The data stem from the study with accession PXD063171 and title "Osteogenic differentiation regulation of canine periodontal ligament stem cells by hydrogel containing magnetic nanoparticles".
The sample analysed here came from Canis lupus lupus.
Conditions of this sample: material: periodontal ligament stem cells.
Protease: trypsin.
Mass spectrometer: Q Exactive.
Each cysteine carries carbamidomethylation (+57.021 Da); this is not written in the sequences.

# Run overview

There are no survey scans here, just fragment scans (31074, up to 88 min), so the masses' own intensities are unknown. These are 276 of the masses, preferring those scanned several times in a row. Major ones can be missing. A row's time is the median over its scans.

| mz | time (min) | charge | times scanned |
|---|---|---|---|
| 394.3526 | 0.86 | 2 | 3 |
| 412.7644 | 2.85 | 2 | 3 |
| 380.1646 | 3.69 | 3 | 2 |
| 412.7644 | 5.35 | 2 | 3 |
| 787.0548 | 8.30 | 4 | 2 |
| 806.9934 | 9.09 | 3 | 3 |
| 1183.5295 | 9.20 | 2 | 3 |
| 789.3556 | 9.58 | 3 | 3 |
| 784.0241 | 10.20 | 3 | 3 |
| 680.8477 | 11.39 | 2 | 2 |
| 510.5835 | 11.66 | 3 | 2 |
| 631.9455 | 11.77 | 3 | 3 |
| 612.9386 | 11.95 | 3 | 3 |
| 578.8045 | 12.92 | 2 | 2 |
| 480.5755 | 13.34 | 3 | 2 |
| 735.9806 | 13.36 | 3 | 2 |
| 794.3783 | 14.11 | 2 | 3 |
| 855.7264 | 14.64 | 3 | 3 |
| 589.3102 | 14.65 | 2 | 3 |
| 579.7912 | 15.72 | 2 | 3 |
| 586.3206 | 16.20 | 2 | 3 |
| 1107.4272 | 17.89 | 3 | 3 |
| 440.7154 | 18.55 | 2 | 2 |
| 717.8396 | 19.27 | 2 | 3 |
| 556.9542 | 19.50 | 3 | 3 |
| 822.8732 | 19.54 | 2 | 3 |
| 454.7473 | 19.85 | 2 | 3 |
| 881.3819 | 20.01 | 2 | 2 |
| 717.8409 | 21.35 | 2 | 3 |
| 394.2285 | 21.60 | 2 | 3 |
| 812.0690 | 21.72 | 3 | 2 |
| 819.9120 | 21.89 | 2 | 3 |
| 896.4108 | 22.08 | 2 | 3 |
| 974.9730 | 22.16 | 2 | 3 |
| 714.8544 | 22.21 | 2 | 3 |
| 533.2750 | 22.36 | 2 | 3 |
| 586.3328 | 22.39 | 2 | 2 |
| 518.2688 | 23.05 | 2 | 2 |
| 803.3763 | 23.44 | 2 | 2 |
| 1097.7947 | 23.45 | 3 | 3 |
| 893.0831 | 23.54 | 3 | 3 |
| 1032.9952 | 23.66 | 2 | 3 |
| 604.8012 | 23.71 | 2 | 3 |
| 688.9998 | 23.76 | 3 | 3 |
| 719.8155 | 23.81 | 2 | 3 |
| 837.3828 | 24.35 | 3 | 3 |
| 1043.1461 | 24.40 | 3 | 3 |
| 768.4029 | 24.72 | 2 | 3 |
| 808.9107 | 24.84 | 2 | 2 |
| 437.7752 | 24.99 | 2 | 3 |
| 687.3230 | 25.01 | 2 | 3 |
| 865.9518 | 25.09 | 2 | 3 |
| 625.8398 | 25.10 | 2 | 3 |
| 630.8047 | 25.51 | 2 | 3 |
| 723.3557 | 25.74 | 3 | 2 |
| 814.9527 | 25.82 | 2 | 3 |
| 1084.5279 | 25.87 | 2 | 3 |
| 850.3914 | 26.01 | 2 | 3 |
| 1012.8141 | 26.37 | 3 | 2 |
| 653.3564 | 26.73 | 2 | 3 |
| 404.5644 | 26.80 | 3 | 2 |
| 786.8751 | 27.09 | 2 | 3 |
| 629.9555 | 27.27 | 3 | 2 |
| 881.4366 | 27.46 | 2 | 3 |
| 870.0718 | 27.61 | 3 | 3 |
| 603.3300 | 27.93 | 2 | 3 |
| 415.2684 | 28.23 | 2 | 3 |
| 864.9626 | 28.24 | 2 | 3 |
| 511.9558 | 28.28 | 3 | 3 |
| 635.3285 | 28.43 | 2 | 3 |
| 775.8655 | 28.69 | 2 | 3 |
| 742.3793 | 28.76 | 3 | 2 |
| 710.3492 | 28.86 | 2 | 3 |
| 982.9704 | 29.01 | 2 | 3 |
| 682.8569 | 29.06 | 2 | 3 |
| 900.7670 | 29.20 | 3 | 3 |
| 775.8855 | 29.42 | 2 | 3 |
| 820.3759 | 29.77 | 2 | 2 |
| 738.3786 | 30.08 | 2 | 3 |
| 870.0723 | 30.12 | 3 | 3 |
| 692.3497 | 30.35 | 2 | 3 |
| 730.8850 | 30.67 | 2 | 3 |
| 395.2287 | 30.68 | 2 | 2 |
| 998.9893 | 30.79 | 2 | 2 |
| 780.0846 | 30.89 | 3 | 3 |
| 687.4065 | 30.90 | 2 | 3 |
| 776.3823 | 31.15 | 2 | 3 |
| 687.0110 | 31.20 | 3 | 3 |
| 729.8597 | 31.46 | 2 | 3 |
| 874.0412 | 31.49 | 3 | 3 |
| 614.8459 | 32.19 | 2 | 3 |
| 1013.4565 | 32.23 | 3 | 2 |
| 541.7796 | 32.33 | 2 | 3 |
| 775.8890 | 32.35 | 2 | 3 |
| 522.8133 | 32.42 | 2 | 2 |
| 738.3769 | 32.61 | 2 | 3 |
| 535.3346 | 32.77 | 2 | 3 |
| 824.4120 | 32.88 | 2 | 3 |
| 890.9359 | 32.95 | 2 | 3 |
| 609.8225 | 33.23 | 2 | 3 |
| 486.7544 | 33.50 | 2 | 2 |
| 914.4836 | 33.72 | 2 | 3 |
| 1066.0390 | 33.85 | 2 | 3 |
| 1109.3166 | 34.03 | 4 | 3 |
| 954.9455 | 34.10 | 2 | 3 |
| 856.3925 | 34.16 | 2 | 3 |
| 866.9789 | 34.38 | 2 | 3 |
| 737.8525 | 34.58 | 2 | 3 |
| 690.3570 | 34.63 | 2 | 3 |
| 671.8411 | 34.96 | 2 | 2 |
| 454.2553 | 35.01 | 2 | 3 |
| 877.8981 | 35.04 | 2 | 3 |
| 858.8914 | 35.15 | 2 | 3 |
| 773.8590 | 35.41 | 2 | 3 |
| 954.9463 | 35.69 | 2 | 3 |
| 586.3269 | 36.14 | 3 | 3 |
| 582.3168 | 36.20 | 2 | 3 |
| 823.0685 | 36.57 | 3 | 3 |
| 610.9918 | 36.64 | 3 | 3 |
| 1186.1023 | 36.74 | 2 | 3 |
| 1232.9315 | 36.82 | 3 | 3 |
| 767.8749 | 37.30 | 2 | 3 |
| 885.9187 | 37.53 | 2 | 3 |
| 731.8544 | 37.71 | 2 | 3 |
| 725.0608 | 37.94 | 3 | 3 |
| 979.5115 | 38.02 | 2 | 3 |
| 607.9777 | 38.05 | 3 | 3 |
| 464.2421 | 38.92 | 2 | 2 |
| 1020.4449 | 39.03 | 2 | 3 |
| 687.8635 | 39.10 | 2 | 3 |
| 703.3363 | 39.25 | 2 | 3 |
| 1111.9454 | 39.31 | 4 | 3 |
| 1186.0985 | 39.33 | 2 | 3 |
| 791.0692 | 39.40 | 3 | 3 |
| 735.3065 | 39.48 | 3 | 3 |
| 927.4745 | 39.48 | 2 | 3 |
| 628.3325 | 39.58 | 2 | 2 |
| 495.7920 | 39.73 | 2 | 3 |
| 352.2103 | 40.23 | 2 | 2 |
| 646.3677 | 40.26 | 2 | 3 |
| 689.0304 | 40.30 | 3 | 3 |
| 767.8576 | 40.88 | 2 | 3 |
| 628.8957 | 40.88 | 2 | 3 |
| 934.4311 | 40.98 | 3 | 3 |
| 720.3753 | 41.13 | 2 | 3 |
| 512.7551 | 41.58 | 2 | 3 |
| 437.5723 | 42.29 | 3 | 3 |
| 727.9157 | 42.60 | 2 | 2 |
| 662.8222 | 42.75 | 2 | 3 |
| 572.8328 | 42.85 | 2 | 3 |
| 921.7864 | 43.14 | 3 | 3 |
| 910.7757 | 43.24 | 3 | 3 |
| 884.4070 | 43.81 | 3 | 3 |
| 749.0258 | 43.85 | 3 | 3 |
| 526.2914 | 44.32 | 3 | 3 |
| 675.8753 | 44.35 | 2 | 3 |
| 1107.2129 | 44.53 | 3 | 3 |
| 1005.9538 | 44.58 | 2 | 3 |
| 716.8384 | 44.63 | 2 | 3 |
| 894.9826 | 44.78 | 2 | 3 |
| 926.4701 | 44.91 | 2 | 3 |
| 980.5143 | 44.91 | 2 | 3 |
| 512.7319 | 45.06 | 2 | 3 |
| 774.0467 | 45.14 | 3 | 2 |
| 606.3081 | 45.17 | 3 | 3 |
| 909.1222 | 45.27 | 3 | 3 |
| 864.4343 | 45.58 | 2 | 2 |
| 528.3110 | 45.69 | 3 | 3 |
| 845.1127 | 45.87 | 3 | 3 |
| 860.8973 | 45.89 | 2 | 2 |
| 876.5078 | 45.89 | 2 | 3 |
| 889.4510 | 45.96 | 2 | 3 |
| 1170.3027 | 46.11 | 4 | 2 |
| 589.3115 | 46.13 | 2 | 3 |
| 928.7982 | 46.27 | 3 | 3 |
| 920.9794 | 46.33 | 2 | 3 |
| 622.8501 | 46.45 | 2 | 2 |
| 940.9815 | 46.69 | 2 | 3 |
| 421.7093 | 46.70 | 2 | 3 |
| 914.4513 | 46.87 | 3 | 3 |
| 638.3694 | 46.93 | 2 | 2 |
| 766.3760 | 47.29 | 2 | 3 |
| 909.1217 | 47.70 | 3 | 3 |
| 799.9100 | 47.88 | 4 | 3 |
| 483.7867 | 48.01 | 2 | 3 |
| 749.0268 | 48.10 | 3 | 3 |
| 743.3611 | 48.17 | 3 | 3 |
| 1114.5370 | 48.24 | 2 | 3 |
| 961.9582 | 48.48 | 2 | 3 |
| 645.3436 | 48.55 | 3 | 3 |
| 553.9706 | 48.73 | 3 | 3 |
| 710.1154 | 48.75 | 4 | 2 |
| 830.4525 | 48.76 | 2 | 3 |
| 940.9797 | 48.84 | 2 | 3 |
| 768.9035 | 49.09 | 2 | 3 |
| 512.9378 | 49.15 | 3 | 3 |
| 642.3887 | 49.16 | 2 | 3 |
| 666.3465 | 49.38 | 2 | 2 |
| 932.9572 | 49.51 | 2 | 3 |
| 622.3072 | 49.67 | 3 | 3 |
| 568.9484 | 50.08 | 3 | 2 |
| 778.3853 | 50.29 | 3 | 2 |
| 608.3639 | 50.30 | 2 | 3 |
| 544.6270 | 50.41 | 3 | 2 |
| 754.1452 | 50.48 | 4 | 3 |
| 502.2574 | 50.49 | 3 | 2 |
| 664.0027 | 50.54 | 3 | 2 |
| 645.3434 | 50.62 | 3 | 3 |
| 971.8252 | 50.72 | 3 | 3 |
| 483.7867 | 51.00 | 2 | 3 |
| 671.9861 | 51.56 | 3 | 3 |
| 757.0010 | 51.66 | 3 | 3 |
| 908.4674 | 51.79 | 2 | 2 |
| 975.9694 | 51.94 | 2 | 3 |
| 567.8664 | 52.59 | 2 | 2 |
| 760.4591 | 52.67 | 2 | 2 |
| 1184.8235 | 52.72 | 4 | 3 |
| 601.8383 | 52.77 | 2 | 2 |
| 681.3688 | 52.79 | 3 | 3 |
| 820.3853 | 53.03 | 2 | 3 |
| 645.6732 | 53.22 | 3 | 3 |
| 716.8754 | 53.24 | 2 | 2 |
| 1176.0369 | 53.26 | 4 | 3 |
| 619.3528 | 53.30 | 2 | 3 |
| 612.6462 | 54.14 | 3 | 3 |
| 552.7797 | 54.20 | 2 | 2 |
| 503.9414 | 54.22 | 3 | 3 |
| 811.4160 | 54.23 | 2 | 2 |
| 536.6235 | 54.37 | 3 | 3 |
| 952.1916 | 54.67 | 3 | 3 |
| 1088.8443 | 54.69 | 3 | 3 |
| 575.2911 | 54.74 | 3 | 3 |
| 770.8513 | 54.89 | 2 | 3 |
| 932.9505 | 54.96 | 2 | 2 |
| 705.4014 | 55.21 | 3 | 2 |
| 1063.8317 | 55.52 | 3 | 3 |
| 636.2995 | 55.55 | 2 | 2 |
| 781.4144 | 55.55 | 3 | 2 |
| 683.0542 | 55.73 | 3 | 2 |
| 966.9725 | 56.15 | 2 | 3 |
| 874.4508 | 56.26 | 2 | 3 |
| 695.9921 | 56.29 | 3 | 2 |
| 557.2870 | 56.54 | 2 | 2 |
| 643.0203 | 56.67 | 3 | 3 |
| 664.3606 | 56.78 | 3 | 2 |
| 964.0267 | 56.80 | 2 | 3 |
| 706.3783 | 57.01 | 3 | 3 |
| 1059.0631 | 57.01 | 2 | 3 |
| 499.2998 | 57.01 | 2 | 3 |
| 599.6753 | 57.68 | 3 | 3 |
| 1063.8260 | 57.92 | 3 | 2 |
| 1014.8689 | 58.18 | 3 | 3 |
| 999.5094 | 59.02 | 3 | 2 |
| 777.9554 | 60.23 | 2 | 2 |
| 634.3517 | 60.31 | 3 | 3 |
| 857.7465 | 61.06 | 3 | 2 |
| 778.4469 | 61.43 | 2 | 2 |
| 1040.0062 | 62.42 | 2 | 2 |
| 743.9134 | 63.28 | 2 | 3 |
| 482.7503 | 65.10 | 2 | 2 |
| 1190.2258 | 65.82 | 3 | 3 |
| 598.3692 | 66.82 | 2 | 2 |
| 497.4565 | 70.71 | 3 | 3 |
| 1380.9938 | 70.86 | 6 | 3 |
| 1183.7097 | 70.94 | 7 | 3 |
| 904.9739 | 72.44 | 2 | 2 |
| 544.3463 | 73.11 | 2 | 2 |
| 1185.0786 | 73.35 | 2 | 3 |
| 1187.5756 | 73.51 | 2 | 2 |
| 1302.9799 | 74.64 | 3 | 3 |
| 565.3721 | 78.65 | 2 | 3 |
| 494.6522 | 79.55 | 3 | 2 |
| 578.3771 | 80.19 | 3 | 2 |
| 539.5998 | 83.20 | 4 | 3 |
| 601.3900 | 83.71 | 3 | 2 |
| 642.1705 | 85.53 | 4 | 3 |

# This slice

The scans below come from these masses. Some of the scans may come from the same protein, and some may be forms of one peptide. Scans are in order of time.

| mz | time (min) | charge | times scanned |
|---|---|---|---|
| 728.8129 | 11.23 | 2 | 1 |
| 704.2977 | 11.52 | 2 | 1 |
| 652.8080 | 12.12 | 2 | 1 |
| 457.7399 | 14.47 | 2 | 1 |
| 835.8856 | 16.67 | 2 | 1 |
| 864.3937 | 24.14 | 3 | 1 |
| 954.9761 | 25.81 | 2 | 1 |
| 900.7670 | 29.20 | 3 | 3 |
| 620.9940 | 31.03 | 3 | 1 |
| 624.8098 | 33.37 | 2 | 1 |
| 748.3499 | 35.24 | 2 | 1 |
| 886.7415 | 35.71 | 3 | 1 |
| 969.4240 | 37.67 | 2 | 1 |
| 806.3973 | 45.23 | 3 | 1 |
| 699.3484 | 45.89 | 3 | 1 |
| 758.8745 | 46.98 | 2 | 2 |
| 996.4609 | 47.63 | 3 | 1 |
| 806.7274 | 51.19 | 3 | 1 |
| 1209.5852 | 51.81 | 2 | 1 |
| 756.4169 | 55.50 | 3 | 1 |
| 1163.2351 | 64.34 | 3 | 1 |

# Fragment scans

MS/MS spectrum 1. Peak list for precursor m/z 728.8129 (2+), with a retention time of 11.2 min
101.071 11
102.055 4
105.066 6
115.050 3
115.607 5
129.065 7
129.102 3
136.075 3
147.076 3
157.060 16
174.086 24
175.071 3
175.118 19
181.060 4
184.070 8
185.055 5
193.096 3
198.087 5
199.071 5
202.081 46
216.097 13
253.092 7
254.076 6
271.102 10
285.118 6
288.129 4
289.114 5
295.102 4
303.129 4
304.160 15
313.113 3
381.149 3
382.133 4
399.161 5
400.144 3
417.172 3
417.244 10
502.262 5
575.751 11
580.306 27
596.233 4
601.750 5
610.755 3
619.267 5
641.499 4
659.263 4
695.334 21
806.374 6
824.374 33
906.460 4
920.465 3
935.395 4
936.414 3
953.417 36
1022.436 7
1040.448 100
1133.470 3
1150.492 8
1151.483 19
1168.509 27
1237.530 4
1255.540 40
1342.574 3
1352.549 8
Shortlist:
1. NSSQSEEDYIER (prob. 0.99)
Source protein: BCL2 interacting protein 3 (A0A8C0TP40)
Ion assignments:
- 175.118: y1
- 304.160: y2
- 417.244: y3
- 580.306: y4
- 695.334: y5
- 824.374: y6
- 953.417: y7
- 1040.448: y8
- 1168.509: y9
- 1255.540: y10
- 1342.574: y11
- 202.081: b2
- 289.114: b3
- 417.172: b4
- 1022.436: y8-18
- 1150.492: y9-18
- 1151.483: y9-17
- 575.751: y9-18^2
- 1237.530: y10-18
- 619.267: y10-18^2
- 184.070: b2-18
- 185.055: b2-17
- 271.102: b3-18
- 399.161: b4-18
- 400.144: b4-17
- 174.086: a2
- 147.076: SS-28 internal
- 157.060: SS-18 internal
- 175.071: SS internal
- 198.087: SQ-18 internal
- 216.097: SQ internal
- 285.118: SSQ-18 internal
- 303.129: SSQ internal
- 101.071: imm. Q
- 102.055: imm. E
- 136.075: imm. Y

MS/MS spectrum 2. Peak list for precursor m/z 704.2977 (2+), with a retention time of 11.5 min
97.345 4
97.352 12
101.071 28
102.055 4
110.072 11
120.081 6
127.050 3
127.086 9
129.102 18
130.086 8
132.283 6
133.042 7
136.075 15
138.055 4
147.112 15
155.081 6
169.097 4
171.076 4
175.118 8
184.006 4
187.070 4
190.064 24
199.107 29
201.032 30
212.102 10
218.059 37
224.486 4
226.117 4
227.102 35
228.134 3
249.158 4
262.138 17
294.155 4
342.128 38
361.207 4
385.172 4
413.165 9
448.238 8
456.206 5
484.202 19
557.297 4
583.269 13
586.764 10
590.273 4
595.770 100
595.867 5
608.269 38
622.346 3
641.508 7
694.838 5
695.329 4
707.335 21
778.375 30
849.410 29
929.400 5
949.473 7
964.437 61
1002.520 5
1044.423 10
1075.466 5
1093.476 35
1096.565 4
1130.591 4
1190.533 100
Shortlist:
1. GCPEDAAVCSVDK (prob. 0.99)
Source protein: Cation-independent mannose-6-phosphate receptor (IGF2R, B1H0W0)
Ion assignments:
- 147.112: y1
- 262.138: y2
- 361.207: y3
- 448.238: y4
- 608.269: y5
- 707.335: y6
- 778.375: y7
- 849.410: y8
- 964.437: y9
- 1093.476: y10
- 1190.533: y11
- 595.770: y11^2
- 218.059: b2
- 129.102: y1-18
- 130.086: y1-17
- 1075.466: y10-18
- 586.764: y11-18^2
- 190.064: a2
- 187.070: DA internal
- 199.107: PE-28 internal
- 227.102: PE internal
- 342.128: PED internal
- 413.165: PEDA internal
- 484.202: PEDAA internal
- 583.269: PEDAAV internal
- 102.055: imm. E
- 133.042: imm. C(cam)

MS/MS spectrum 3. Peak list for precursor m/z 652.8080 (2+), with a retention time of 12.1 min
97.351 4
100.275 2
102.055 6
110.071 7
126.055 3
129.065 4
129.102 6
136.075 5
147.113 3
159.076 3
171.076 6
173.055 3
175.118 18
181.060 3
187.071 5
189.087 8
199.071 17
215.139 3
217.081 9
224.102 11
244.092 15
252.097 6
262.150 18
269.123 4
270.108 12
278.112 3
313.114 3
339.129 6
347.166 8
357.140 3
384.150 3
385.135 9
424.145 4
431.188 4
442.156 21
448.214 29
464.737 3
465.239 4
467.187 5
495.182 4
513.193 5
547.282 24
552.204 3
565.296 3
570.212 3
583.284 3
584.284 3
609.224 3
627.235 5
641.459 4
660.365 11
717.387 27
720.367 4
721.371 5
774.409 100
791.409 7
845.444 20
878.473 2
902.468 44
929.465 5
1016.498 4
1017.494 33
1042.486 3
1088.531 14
Shortlist:
1. ESADGAGGLVTGDR (prob. 0.99)
Source protein: Cation-independent mannose-6-phosphate receptor (IGF2R, B1H0W0)
Ion assignments:
- 175.118: y1
- 347.166: y3
- 448.214: y4
- 547.282: y5
- 660.365: y6
- 717.387: y7
- 774.409: y8
- 845.444: y9
- 902.468: y10
- 1017.494: y11
- 1088.531: y12
- 217.081: b2
- 431.188: y4-17
- 199.071: b2-18
- 270.108: b3-18
- 385.135: b4-18
- 442.156: b5-18
- 513.193: b6-18
- 570.212: b7-18
- 627.235: b8-18
- 102.055: a1
- 189.087: a2
- 129.065: GA internal
- 159.076: SA internal
- 173.055: DG internal
- 187.071: AD internal
- 244.092: ADG internal

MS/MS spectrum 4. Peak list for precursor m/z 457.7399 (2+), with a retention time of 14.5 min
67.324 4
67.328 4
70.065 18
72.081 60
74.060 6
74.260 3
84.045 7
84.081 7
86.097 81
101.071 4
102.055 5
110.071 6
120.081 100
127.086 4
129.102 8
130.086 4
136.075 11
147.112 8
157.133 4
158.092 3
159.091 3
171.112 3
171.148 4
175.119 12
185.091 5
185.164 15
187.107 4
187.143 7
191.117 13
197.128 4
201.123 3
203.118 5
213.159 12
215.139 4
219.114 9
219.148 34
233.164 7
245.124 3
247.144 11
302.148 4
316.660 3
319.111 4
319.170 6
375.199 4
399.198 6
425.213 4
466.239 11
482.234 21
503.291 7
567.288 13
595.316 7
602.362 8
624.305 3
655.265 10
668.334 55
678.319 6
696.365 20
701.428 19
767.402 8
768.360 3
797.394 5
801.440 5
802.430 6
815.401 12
Shortlist:
1. FATLYSGR (prob. 0.95)
Source protein: Endonuclease domain containing 1 (ENDOD1, A0A8C0NW49)
Ion assignments:
- 175.119: y1
- 319.170: y3
- 482.234: y4
- 595.316: y5
- 696.365: y6
- 767.402: y7
- 219.114: b2
- 158.092: y1-17
- 375.199: y7-18^2
- 302.148: b3-18
- 191.117: a2
- 74.060: imm. T
- 86.097: imm. L/I
- 120.081: imm. F
- 136.075: imm. Y

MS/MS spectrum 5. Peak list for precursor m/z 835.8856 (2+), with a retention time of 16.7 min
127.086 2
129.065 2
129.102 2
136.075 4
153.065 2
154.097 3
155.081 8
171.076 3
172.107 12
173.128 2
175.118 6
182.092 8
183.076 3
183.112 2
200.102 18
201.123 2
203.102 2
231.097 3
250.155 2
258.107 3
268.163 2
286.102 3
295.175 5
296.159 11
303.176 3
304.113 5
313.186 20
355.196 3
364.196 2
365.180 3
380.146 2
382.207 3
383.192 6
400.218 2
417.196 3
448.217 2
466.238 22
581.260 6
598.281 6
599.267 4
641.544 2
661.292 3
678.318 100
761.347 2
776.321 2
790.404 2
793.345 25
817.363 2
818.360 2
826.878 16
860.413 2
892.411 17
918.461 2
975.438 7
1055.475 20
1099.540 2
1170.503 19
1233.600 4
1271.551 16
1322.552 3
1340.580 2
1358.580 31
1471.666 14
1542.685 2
Shortlist:
1. QALSTDYVDPDYQR (prob. 0.99)
Source protein: Endonuclease domain containing 1 (ENDOD1, A0A8C0NW49)
Ion assignments:
- 175.118: y1
- 303.176: y2
- 466.238: y3
- 581.260: y4
- 678.318: y5
- 793.345: y6
- 892.411: y7
- 1055.475: y8
- 1170.503: y9
- 1271.551: y10
- 1358.580: y11
- 1471.666: y12
- 200.102: b2
- 313.186: b3
- 400.218: b4
- 661.292: y5-17
- 776.321: y6-17
- 1340.580: y11-18
- 182.092: b2-18
- 183.076: b2-17
- 295.175: b3-18
- 296.159: b3-17
- 382.207: b4-18
- 383.192: b4-17
- 598.281: b6-18
- 599.267: b6-17
- 761.347: b7-18
- 860.413: b8-18
- 975.438: b9-18
- 172.107: a2
- 826.878: p-18^2
- 173.128: LS-28 internal
- 183.112: LS-18 internal
- 201.123: LS internal
- 286.102: STD-18 internal
- 304.113: STD internal
- 380.146: TDY internal
- 417.196: LSTD internal
- 136.075: imm. Y

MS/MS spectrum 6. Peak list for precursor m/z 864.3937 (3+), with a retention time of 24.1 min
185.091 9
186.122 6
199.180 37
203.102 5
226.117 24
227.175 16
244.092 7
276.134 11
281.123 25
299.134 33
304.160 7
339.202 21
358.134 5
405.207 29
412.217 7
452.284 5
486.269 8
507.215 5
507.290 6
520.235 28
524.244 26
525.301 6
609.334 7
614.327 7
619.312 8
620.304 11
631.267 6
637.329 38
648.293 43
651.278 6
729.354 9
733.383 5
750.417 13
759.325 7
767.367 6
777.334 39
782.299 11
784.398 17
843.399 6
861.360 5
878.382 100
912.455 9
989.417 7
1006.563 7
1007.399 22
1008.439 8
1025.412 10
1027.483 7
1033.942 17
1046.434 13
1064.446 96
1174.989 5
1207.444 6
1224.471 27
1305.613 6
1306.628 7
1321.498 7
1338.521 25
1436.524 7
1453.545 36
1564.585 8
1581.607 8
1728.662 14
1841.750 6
Shortlist:
1. LLPSNPQLFQDNCGETEQDTER (prob. 0.99)
Source protein: Endonuclease domain containing 1 (ENDOD1, A0A8C0NW49)
Ion assignments:
- 304.160: y2
- 405.207: y3
- 520.235: y4
- 648.293: y5
- 777.334: y6
- 878.382: y7
- 1064.446: y9
- 1224.471: y10
- 1338.521: y11
- 1453.545: y12
- 1581.607: y13
- 1728.662: y14
- 1841.750: y15
- 1033.942: y17^2
- 227.175: b2
- 525.301: b5
- 750.417: b7
- 631.267: y5-17
- 759.325: y6-18
- 861.360: y7-17
- 989.417: y8-18
- 1046.434: y9-18
- 1207.444: y10-17
- 1321.498: y11-17
- 1436.524: y12-17
- 1564.585: y13-17
- 782.299: y13-18^2
- 1025.412: y17-17^2
- 507.290: b5-18
- 733.383: b7-17
- 199.180: a2
- 185.091: PS internal
- 226.117: PQ internal
- 244.092: QD internal
- 276.134: FQ internal
- 281.123: PSN-18 internal
- 299.134: PSN internal
- 339.202: PQL internal
- 358.134: QDN internal
- 412.217: LPSN internal
- 486.269: PQLF internal
- 524.244: PSNPQ internal
- 614.327: PQLFQ internal
- 637.329: PSNPQL internal
- 729.354: PQLFQD internal

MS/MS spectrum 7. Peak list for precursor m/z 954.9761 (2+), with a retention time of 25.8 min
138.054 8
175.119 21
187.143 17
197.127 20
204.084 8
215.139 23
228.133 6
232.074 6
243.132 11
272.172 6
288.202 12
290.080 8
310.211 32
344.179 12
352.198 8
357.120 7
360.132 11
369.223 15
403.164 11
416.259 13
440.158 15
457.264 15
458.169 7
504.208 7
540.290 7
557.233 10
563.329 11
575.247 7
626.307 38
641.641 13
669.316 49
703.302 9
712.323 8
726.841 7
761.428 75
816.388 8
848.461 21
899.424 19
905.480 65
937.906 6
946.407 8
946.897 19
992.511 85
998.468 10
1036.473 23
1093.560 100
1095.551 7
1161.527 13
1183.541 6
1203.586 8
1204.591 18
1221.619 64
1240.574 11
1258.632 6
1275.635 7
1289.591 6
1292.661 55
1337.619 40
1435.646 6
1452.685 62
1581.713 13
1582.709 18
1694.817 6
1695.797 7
Shortlist:
1. ITLECAQTSGSPTFQLR (prob. 0.99)
Source protein: Cation-independent mannose-6-phosphate receptor (IGF2R, B1H0W0)
Ion assignments:
- 175.119: y1
- 288.202: y2
- 416.259: y3
- 563.329: y4
- 761.428: y6
- 848.461: y7
- 905.480: y8
- 992.511: y9
- 1093.560: y10
- 1221.619: y11
- 1292.661: y12
- 1452.685: y13
- 726.841: y13^2
- 1581.713: y14
- 1694.817: y15
- 215.139: b2
- 457.264: b4
- 816.388: b7
- 1204.591: y11-17
- 1275.635: y12-17
- 1435.646: y13-17
- 197.127: b2-18
- 310.211: b3-18
- 899.424: b8-18
- 187.143: a2
- 232.074: CA internal
- 243.132: LE internal
- 290.080: EC internal
- 344.179: TLE internal
- 360.132: CAQ internal
- 403.164: LEC internal
- 504.208: TLEC internal
- 1582.709: y14 M+1

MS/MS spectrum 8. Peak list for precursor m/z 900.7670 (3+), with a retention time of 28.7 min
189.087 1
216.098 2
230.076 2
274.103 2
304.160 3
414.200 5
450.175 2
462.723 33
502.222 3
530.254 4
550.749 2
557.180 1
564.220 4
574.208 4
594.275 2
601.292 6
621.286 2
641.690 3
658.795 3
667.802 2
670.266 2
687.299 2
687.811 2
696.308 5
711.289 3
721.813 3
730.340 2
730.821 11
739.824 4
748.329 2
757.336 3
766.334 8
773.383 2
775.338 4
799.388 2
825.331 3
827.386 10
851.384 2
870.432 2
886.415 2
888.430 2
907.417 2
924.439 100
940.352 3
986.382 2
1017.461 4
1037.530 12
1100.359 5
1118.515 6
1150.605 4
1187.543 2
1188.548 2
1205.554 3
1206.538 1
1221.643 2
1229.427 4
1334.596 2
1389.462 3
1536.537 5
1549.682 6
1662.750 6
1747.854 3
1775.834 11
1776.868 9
Shortlist:
1. EDTRPLSSMTSEGSALLPPEAPEER picked at isotope +1 (prob. 0.99)
Source protein: Endonuclease domain containing 1 (ENDOD1, A0A8C0NW49)
Ion assignments:
- 304.160: y2
- 530.254: y4
- 601.292: y5
- 730.340: y6
- 827.386: y7
- 414.200: y7^2
- 924.439: y8
- 462.723: y8^2
- 1037.530: y9
- 1150.605: y10
- 1221.643: y11
- 502.222: b4
- 799.388: b7
- 886.415: b8
- 1017.461: b9
- 1118.515: b10
- 1205.554: b11
- 1334.596: b12
- 667.802: b12^2
- 696.308: b13^2
- 739.824: b14^2
- 1549.682: b15
- 775.338: b15^2
- 1662.750: b16
- 1775.834: b17
- 888.430: b17^2
- 907.417: y8-17
- 550.749: b10-18^2
- 1187.543: b11-18
- 594.275: b11-18^2
- 658.795: b12-18^2
- 687.299: b13-18^2
- 730.821: b14-18^2
- 766.334: b15-18^2
- 1747.854: a17
- 189.087: TS internal
- 216.098: GSA internal
- 274.103: SEG internal
- 621.286: PPEAPE internal
- 1188.548: b11-18 M+1

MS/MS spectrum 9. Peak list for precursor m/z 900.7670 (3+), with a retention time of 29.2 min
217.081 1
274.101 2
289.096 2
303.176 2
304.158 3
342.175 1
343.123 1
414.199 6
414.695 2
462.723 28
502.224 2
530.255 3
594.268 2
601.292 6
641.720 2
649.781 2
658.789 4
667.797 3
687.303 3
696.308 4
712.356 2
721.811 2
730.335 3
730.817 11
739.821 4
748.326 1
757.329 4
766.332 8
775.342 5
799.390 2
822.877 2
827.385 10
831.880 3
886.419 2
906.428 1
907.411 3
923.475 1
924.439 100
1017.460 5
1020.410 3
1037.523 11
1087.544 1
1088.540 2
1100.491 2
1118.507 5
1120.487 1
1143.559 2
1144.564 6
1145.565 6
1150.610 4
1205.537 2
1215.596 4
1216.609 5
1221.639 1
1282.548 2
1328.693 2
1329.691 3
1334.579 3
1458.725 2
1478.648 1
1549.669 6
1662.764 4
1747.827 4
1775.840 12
Shortlist:
1. EDTRPLSSMTSEGSALLPPEAPEER picked at isotope +1 (prob. 0.99)
Source protein: Endonuclease domain containing 1 (ENDOD1, A0A8C0NW49)
Ion assignments:
- 304.158: y2
- 530.255: y4
- 601.292: y5
- 730.335: y6
- 827.385: y7
- 414.199: y7^2
- 924.439: y8
- 462.723: y8^2
- 1037.523: y9
- 1150.610: y10
- 1221.639: y11
- 502.224: b4
- 712.356: b6
- 799.390: b7
- 886.419: b8
- 1017.460: b9
- 1118.507: b10
- 1205.537: b11
- 1334.579: b12
- 667.797: b12^2
- 696.308: b13^2
- 1478.648: b14
- 739.821: b14^2
- 1549.669: b15
- 775.342: b15^2
- 1662.764: b16
- 831.880: b16^2
- 1775.840: b17
- 906.428: y8-18
- 907.411: y8-17
- 1100.491: b10-18
- 594.268: b11-18^2
- 658.789: b12-18^2
- 687.303: b13-18^2
- 730.817: b14-18^2
- 766.332: b15-18^2
- 822.877: b16-18^2
- 217.081: a2
- 274.101: SEG internal

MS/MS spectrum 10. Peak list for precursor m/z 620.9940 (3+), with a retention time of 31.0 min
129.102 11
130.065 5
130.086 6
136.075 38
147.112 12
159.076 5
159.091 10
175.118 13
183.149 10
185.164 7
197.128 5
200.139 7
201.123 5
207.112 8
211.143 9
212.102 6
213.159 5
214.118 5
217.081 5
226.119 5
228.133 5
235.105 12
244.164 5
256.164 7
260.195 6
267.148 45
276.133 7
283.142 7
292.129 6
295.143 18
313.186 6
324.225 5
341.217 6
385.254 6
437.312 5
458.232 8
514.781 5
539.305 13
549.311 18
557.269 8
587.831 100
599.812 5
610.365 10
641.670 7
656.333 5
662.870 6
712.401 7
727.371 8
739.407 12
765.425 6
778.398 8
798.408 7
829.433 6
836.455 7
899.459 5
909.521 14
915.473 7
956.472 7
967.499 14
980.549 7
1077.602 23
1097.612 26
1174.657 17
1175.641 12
Shortlist:
1. FFYAGTPPAGLEAAAHLK (prob. 0.99)
Source protein: Endonuclease domain containing 1 (ENDOD1, A0A8C0NW49)
Ion assignments:
- 147.112: y1
- 260.195: y2
- 610.365: y6
- 739.407: y7
- 909.521: y9
- 980.549: y10
- 1077.602: y11
- 539.305: y11^2
- 1174.657: y12
- 587.831: y12^2
- 295.143: b2
- 129.102: y1-18
- 130.086: y1-17
- 267.148: a2
- 159.076: GT internal
- 207.112: YA-28 internal
- 214.118: AAA internal
- 226.119: PAG internal
- 235.105: YA internal
- 292.129: YAG internal
- 136.075: imm. Y

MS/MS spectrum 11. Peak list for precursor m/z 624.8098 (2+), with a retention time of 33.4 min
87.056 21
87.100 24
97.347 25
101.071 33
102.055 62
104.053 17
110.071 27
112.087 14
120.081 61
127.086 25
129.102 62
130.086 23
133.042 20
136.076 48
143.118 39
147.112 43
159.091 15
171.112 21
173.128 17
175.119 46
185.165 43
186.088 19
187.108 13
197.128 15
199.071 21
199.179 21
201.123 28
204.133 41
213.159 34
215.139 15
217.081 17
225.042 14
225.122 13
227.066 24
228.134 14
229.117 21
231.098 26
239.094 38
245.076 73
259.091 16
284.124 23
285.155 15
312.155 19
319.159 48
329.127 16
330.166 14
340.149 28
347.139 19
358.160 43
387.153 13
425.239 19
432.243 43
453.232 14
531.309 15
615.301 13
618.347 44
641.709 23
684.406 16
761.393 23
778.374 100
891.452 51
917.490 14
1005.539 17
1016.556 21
Shortlist:
1. EDLLCSVIDGK (prob. 0.99)
Source protein: Cation-independent mannose-6-phosphate receptor (IGF2R, B1H0W0)
Ion assignments:
- 147.112: y1
- 204.133: y2
- 319.159: y3
- 432.243: y4
- 531.309: y5
- 618.347: y6
- 778.374: y7
- 891.452: y8
- 245.076: b2
- 358.160: b3
- 129.102: y1-18
- 130.086: y1-17
- 187.108: y2-17
- 227.066: b2-18
- 340.149: b3-18
- 453.232: b4-18
- 102.055: a1
- 217.081: a2
- 330.166: a3
- 329.127: CSV-18 internal
- 347.139: CSV internal
- 133.042: imm. C(cam)

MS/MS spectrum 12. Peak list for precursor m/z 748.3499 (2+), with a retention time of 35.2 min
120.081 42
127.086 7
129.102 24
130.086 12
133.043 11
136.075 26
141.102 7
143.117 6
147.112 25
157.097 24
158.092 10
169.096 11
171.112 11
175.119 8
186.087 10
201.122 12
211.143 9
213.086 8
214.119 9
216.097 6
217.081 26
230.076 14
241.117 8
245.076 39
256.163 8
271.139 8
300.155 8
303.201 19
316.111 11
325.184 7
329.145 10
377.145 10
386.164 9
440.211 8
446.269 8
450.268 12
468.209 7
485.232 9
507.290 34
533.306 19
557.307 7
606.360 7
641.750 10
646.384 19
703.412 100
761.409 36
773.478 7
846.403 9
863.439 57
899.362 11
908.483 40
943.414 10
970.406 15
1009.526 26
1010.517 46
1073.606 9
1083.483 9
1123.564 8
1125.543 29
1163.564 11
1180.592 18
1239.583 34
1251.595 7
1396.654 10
Shortlist:
1. DEAGNTFDLSSLAR (prob. 0.90)
Source protein: Cation-independent mannose-6-phosphate receptor (IGF2R, B1H0W0)
Ion assignments:
- 175.119: y1
- 446.269: y4
- 533.306: y5
- 646.384: y6
- 761.409: y7
- 908.483: y8
- 1009.526: y9
- 1123.564: y10
- 1180.592: y11
- 245.076: b2
- 316.111: b3
- 158.092: y1-17
- 1163.564: y11-17
- 217.081: a2
- 120.081: imm. F
Probable co-eluting peptide: VGVNDFCPVGFGVK/2 at m/z 747.88, with y1 147.112, b2 157.097, b3 256.163, y3 303.201, y4 450.268, b5 485.232, y5 507.290, y6 606.360, y7 703.412, y8 863.439, y11 1239.583

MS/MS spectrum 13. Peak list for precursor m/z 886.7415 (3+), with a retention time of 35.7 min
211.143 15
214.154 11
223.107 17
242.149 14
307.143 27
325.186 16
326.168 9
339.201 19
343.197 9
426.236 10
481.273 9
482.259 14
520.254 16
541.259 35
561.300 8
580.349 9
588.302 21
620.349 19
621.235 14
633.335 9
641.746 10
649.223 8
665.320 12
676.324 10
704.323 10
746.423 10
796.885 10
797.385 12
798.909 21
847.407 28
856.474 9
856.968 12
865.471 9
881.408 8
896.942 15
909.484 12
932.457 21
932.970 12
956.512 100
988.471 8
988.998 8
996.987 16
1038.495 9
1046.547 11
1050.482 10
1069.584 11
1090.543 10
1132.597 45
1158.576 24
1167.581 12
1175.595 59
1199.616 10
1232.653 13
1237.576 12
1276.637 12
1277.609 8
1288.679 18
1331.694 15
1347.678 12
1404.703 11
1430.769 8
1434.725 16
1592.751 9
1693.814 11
Shortlist:
1. YSDNWEAVTSTGATEHYLINVCK (prob. 0.99)
Source protein: Cation-independent mannose-6-phosphate receptor (IGF2R, B1H0W0)
Ion assignments:
- 307.143: y2
- 520.254: y4
- 633.335: y5
- 746.423: y6
- 909.484: y7
- 1046.547: y8
- 1175.595: y9
- 588.302: y9^2
- 1276.637: y10
- 1347.678: y11
- 1404.703: y12
- 1592.751: y14
- 796.885: y14^2
- 1693.814: y15
- 847.407: y15^2
- 896.942: y16^2
- 932.457: y17^2
- 996.987: y18^2
- 1158.576: y9-17
- 988.471: y18-17^2
- 649.223: b5-17
- 223.107: a2
- 797.385: y14^2 M+1

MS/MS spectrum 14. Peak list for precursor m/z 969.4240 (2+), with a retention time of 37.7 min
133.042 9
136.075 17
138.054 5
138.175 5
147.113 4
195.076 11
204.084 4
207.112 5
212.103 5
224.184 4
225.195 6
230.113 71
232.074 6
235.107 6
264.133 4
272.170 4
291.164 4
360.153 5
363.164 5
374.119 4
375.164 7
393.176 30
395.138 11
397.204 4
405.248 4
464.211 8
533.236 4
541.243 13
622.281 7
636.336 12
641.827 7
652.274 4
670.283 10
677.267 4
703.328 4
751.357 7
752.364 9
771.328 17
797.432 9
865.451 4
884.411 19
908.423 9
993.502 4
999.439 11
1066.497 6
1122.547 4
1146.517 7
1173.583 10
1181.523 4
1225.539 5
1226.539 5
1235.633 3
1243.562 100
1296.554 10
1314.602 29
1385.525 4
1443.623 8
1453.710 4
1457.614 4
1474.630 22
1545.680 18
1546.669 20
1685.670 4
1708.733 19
Shortlist:
1. TQYACAPFDLTECSFK (prob. 0.99)
Source protein: Cation-independent mannose-6-phosphate receptor (IGF2R, B1H0W0)
Ion assignments:
- 147.113: y1
- 541.243: y4
- 670.283: y5
- 771.328: y6
- 884.411: y7
- 999.439: y8
- 1146.517: y9
- 1243.562: y10
- 622.281: y10^2
- 1314.602: y11
- 1474.630: y12
- 1545.680: y13
- 1708.733: y14
- 230.113: b2
- 393.176: b3
- 464.211: b4
- 652.274: y5-18
- 1225.539: y10-18
- 1226.539: y10-17
- 1457.614: y12-17
- 212.103: b2-18
- 375.164: b3-18
- 677.267: b6-18
- 207.112: YA-28 internal
- 232.074: AC internal
- 235.107: YA internal
- 360.153: PFD internal
- 363.164: QYA internal
- 395.138: YAC internal
- 703.328: PFDLTE internal
- 133.042: imm. C(cam)
- 136.075: imm. Y

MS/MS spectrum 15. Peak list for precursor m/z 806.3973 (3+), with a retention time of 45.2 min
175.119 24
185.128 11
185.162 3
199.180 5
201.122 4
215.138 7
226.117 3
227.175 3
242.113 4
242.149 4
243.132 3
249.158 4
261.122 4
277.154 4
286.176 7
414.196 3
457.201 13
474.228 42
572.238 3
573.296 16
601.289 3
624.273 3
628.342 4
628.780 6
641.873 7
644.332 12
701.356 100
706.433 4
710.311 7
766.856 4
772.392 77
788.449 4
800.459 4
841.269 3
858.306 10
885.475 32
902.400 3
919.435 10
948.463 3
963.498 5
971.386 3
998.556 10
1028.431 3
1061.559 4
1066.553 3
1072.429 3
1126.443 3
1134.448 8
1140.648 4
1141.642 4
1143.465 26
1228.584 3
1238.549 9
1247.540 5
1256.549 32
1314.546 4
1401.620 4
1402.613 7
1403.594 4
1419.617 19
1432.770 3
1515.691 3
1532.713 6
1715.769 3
Shortlist:
1. ALTPQCGNGEDLYLIAGAVPSDR (prob. 0.99)
Source protein: Endonuclease domain containing 1 (ENDOD1, A0A8C0NW49)
Ion assignments:
- 175.119: y1
- 474.228: y4
- 573.296: y5
- 644.332: y6
- 701.356: y7
- 772.392: y8
- 885.475: y9
- 998.556: y10
- 185.128: b2
- 286.176: b3
- 1028.431: b10
- 1143.465: b11
- 1256.549: b12
- 1419.617: b13
- 1532.713: b14
- 457.201: y4-17
- 1126.443: b11-17
- 1238.549: b12-18
- 1401.620: b13-18
- 1515.691: b14-17
- 199.180: LI-28 internal
- 215.138: LT internal
- 226.117: PQ internal
- 227.175: LI internal
- 242.149: IAG internal
- 249.158: LY-28 internal
- 277.154: LY internal

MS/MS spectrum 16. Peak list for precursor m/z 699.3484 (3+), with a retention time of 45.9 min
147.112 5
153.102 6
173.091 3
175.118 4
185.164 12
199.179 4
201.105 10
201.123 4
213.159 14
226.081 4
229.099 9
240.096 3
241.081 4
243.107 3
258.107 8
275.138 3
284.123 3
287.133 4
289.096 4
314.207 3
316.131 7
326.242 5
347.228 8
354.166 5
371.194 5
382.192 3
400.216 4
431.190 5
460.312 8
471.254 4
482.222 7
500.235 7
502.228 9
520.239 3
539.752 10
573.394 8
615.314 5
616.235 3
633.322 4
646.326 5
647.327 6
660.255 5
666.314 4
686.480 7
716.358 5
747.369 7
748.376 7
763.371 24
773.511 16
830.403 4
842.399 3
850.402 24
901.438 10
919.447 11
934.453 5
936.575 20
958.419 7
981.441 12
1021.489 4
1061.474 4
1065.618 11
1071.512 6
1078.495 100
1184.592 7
Shortlist:
1. EATFALTNAVPMSPSFQER (prob. 0.90)
Source protein: Endonuclease domain containing 1 (ENDOD1, A0A8C0NW49)
Ion assignments:
- 175.118: y1
- 666.314: y5
- 763.371: y6
- 382.192: y6^2
- 850.402: y7
- 981.441: y8
- 1078.495: y9
- 539.752: y9^2
- 520.239: b5
- 633.322: b6
- 919.447: b9
- 287.133: y2-17
- 482.222: y8-18^2
- 1061.474: y9-17
- 284.123: b3-18
- 431.190: b4-18
- 502.228: b5-18
- 615.314: b6-18
- 716.358: b7-18
- 830.403: b8-18
- 901.438: b9-18
- 173.091: a2
- 201.105: PM-28 internal
- 229.099: PM internal
- 316.131: PMS internal
- 400.216: ALTN internal
Probable co-eluting peptide: QEIECQNQEYSLLLSIK/3 at m/z 699.02, with y1 147.112, b2 258.107, y3 347.228, b3 371.194, y4 460.312, b4 500.235, y5 573.394, y6 686.480, y7 773.511, y8 936.575, y9 1065.618

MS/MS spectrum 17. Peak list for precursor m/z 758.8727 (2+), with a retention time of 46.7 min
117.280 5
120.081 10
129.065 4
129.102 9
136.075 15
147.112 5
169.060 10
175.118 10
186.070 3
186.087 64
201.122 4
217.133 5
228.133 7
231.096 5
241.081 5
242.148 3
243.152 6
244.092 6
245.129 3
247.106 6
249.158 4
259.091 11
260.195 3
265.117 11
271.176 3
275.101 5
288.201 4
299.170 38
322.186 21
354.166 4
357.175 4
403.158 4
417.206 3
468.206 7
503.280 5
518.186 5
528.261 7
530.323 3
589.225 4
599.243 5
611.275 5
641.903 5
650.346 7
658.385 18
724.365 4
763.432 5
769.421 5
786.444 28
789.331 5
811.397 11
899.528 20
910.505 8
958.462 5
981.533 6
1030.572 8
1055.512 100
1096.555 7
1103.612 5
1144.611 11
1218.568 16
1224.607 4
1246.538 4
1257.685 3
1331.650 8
Shortlist:
1. GQLYPFSLSSDFR (prob. 0.99)
Source protein: Endonuclease domain containing 1 (ENDOD1, A0A8C0NW49)
Ion assignments:
- 175.118: y1
- 322.186: y2
- 611.275: y5
- 724.365: y6
- 811.397: y7
- 958.462: y8
- 1055.512: y9
- 528.261: y9^2
- 1218.568: y10
- 1331.650: y11
- 186.087: b2
- 299.170: b3
- 354.166: y6-17^2
- 169.060: b2-17
- 271.176: a3
- 201.122: SL internal
- 217.133: PF-28 internal
- 242.148: QL internal
- 245.129: PF internal
- 120.081: imm. F
- 136.075: imm. Y

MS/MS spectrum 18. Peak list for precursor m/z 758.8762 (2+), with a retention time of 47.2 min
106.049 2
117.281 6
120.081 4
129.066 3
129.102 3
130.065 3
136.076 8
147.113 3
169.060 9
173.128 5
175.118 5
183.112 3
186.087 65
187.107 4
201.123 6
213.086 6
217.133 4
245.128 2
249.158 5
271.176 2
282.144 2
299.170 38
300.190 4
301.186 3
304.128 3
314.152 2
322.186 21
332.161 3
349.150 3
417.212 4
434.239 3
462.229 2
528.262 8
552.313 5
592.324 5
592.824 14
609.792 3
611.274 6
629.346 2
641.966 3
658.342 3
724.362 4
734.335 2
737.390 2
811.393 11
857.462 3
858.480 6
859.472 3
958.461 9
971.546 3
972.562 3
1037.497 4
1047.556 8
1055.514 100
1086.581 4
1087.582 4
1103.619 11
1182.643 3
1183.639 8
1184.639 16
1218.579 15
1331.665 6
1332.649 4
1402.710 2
Same precursor as scan 17. Shared peaks include that scan's y5, y6, y7, y8, y9, y9^2, y10 and y11.
Shortlist:
1. GQLYPFSLSSDFR (prob. 0.99)
Source protein: Endonuclease domain containing 1 (ENDOD1, A0A8C0NW49)
Ion assignments:
- 175.118: y1
- 322.186: y2
- 611.274: y5
- 724.362: y6
- 811.393: y7
- 958.461: y8
- 1055.514: y9
- 528.262: y9^2
- 1218.579: y10
- 609.792: y10^2
- 1331.665: y11
- 186.087: b2
- 299.170: b3
- 462.229: b4
- 1037.497: y9-18
- 169.060: b2-17
- 282.144: b3-17
- 271.176: a3
- 434.239: a4
- 173.128: SL-28 internal
- 183.112: SL-18 internal
- 201.123: SL internal
- 217.133: PF-28 internal
- 245.128: PF internal
- 314.152: PFS-18 internal
- 332.161: PFS internal
- 120.081: imm. F
- 136.076: imm. Y

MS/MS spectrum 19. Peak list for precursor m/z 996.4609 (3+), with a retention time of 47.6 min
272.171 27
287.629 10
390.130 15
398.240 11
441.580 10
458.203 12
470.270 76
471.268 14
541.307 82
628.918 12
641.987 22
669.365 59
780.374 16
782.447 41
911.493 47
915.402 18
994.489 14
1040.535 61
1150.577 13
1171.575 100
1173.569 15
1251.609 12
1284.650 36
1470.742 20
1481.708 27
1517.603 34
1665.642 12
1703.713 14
Shortlist:
1. VNKEEEADENETEWLMEEIQAPTPR (prob. 0.90)
Source protein: Cation-independent mannose-6-phosphate receptor (IGF2R, B1H0W0)
Ion assignments:
- 272.171: y2
- 470.270: y4
- 541.307: y5
- 669.365: y6
- 782.447: y7
- 911.493: y8
- 1040.535: y9
- 1171.575: y10
- 1284.650: y11
- 1470.742: y12
- 915.402: b8
- 458.203: b8^2
- 1517.603: b13
- 1703.713: b14
- 390.130: MEE internal

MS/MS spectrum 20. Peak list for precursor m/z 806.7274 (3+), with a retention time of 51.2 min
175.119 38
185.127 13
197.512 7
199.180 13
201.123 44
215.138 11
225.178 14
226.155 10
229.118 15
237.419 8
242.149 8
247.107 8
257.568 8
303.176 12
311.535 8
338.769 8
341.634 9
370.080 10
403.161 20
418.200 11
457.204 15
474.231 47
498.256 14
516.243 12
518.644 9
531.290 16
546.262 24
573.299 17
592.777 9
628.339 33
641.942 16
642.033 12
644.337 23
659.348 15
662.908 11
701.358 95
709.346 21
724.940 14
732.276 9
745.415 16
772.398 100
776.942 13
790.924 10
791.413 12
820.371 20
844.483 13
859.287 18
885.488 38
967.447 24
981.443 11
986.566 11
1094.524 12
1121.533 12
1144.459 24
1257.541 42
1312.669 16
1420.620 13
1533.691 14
Relative to scan 15, the neutral mass is about 0.99 Da heavier. The peaks in common include that scan's b2, y1, y4, y5, y6, y7, y8 and y9. Shifted by that mass: scan 15's b11 to 1144.459, b12 to 1257.541, b14 to 1533.691.
Shortlist:
1. ALTPQCGN[+0.9840]GEDLYLIAGAVPSDR (prob. 0.98)
Source protein: Endonuclease domain containing 1 (ENDOD1, A0A8C0NW49)
Ion assignments:
- 175.119: y1
- 474.231: y4
- 573.299: y5
- 644.337: y6
- 701.358: y7
- 772.398: y8
- 885.488: y9
- 185.127: b2
- 1144.459: b11
- 1257.541: b12
- 1533.691: b14
- 457.204: y4-17
- 201.123: DL-28 internal
- 215.138: LT internal
- 229.118: DL internal
- 242.149: IAG internal

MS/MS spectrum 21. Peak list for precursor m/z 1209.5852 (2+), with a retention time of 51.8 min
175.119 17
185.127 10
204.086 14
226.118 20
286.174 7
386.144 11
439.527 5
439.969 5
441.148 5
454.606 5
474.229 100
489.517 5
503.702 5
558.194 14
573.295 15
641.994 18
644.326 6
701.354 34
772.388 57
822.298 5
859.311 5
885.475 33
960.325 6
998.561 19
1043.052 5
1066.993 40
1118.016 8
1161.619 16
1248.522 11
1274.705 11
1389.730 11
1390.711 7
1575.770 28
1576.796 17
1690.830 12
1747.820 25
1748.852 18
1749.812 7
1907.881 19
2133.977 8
Same neutral mass as scan 20, at another charge. Recurring here: that scan's b2, y1, y4, y5, y6, y7, y8 and y9.
Shortlist:
1. ALTPQCGN[+0.9840]GEDLYLIAGAVPSDR (prob. 0.95)
Source protein: Endonuclease domain containing 1 (ENDOD1, A0A8C0NW49)
Ion assignments:
- 175.119: y1
- 474.229: y4
- 573.295: y5
- 644.326: y6
- 701.354: y7
- 772.388: y8
- 885.475: y9
- 998.561: y10
- 1161.619: y11
- 1274.705: y12
- 1389.730: y13
- 1690.830: y16
- 1747.820: y17
- 1907.881: y18
- 1066.993: y20^2
- 185.127: b2
- 286.174: b3
- 226.118: PQ internal
- 386.144: PQC internal
- 558.194: PQCGN[+0.9840] internal

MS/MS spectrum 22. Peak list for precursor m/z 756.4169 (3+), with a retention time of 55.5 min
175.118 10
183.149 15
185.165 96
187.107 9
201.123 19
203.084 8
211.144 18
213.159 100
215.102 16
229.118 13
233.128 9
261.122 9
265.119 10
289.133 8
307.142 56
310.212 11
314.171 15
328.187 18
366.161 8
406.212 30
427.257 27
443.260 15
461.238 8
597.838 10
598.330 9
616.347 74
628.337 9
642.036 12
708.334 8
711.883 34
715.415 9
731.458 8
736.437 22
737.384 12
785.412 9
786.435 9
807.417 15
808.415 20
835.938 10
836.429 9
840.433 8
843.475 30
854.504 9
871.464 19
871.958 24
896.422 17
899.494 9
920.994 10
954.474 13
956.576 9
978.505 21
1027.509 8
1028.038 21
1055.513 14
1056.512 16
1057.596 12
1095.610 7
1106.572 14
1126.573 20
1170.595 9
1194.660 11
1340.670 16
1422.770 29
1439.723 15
Shortlist:
1. VLVDVATFPMHTIGAVPIVCK (prob. 0.99)
Source protein: Endonuclease domain containing 1 (ENDOD1, A0A8C0NW49)
Ion assignments:
- 307.142: y2
- 406.212: y3
- 616.347: y5
- 715.415: y6
- 843.475: y8
- 1057.596: y10
- 1194.660: y11
- 597.838: y11^2
- 1422.770: y13
- 711.883: y13^2
- 785.412: y14^2
- 835.938: y15^2
- 871.464: y16^2
- 920.994: y17^2
- 978.505: y18^2
- 1028.038: y19^2
- 213.159: b2
- 427.257: b4
- 289.133: y2-18
- 185.165: a2
- 183.149: PI-28 internal
- 187.107: VD-28 internal
- 211.144: PI internal
- 215.102: VD internal
- 310.212: VPI internal
- 314.171: VDV internal
- 328.187: LVD internal
- 366.161: PMH internal

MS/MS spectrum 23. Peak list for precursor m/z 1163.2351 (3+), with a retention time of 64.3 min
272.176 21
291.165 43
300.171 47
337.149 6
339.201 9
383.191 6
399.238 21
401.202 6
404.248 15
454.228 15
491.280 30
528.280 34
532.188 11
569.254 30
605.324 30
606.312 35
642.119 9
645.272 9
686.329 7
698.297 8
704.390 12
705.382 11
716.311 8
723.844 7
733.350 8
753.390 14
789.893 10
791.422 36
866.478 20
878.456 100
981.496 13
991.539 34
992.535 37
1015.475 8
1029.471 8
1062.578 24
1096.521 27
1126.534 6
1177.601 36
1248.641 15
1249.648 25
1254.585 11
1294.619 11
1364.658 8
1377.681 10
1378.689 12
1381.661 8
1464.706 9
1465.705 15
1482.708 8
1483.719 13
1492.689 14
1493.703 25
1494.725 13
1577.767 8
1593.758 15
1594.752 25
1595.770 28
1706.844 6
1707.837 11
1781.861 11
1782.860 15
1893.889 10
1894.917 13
Shortlist:
1. WLVEPQIDDPTSTLGELTDEADAISSVNSLGSK (prob. 0.99)
Source protein: Endonuclease domain containing 1 (ENDOD1, A0A8C0NW49)
Ion assignments:
- 291.165: y3
- 404.248: y4
- 491.280: y5
- 605.324: y6
- 704.390: y7
- 791.422: y8
- 878.456: y9
- 991.539: y10
- 1062.578: y11
- 1177.601: y12
- 1248.641: y13
- 1377.681: y14
- 1492.689: y15
- 1593.758: y16
- 1706.844: y17
- 1594.752: y31^2
- 300.171: b2
- 399.238: b3
- 528.280: b4
- 753.390: b6
- 866.478: b7
- 981.496: b8
- 1096.521: b9
- 1294.619: b11
- 1381.661: b12
- 1482.708: b13
- 1595.770: b14
- 1781.861: b16
- 1894.917: b17
- 1464.706: b13-18
- 1577.767: b14-18
- 272.176: a2
- 339.201: PQI internal
- 401.202: TLGE internal
- 454.228: VEPQ internal
- 569.254: PQIDD internal
- 992.535: y10 M+1
- 1378.689: y14 M+1
- 1465.705: b13-18 M+1
- 1483.719: b13 M+1
- 1493.703: y15 M+1
- 1707.837: y17 M+1
- 1782.860: b16 M+1

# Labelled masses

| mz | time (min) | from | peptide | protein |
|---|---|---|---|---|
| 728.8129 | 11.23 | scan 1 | NSSQSEEDYIER | BCL2 interacting protein 3 (A0A8C0TP40) |
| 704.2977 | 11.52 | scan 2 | GCPEDAAVCSVDK | IGF2R |
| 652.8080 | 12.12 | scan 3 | ESADGAGGLVTGDR | IGF2R |
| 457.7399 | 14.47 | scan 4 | FATLYSGR | ENDOD1 |
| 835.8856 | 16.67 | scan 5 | QALSTDYVDPDYQR | ENDOD1 |
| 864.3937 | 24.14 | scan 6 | LLPSNPQLFQDNCGETEQDTER | ENDOD1 |
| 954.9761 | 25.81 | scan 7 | ITLECAQTSGSPTFQLR | IGF2R |
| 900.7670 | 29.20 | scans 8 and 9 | EDTRPLSSMTSEGSALLPPEAPEER picked at isotope +1 | ENDOD1 |
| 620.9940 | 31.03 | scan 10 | FFYAGTPPAGLEAAAHLK | ENDOD1 |
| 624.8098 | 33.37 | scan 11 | EDLLCSVIDGK | IGF2R |
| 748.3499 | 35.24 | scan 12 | DEAGNTFDLSSLAR | IGF2R |
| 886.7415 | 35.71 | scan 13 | YSDNWEAVTSTGATEHYLINVCK | IGF2R |
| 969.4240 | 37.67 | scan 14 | TQYACAPFDLTECSFK | IGF2R |
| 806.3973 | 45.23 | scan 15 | ALTPQCGNGEDLYLIAGAVPSDR | ENDOD1 |
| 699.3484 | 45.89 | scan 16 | EATFALTNAVPMSPSFQER | ENDOD1 |
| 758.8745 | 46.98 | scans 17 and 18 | GQLYPFSLSSDFR | ENDOD1 |
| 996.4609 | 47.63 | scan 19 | VNKEEEADENETEWLMEEIQAPTPR | IGF2R |
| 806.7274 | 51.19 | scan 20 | ALTPQCGN[+0.9840]GEDLYLIAGAVPSDR | ENDOD1 |
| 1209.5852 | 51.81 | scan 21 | ALTPQCGN[+0.9840]GEDLYLIAGAVPSDR | ENDOD1 |
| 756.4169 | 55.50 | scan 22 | VLVDVATFPMHTIGAVPIVCK | ENDOD1 |
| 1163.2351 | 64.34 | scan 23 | WLVEPQIDDPTSTLGELTDEADAISSVNSLGSK | ENDOD1 |

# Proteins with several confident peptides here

- Scans 2, 3, 7, 11, 12, 13, 14 and 19: 8 peptides of Cation-independent mannose-6-phosphate receptor (IGF2R, B1H0W0). These scans cover residues 475-485, 534-546, 1190-1206, 1361-1413, 2360-2384 and 2451-2464 of its 2497 residues.
- Scans 4, 5, 6, 8, 9, 10, 15, 16, 17, 18, 20, 21, 22 and 23: 10 peptides of Endonuclease domain containing 1 (ENDOD1, A0A8C0NW49). These scans cover residues 37-54, 65-72, 96-174, 186-208, 258-279, 301-325 and 434-454 of its 501 residues.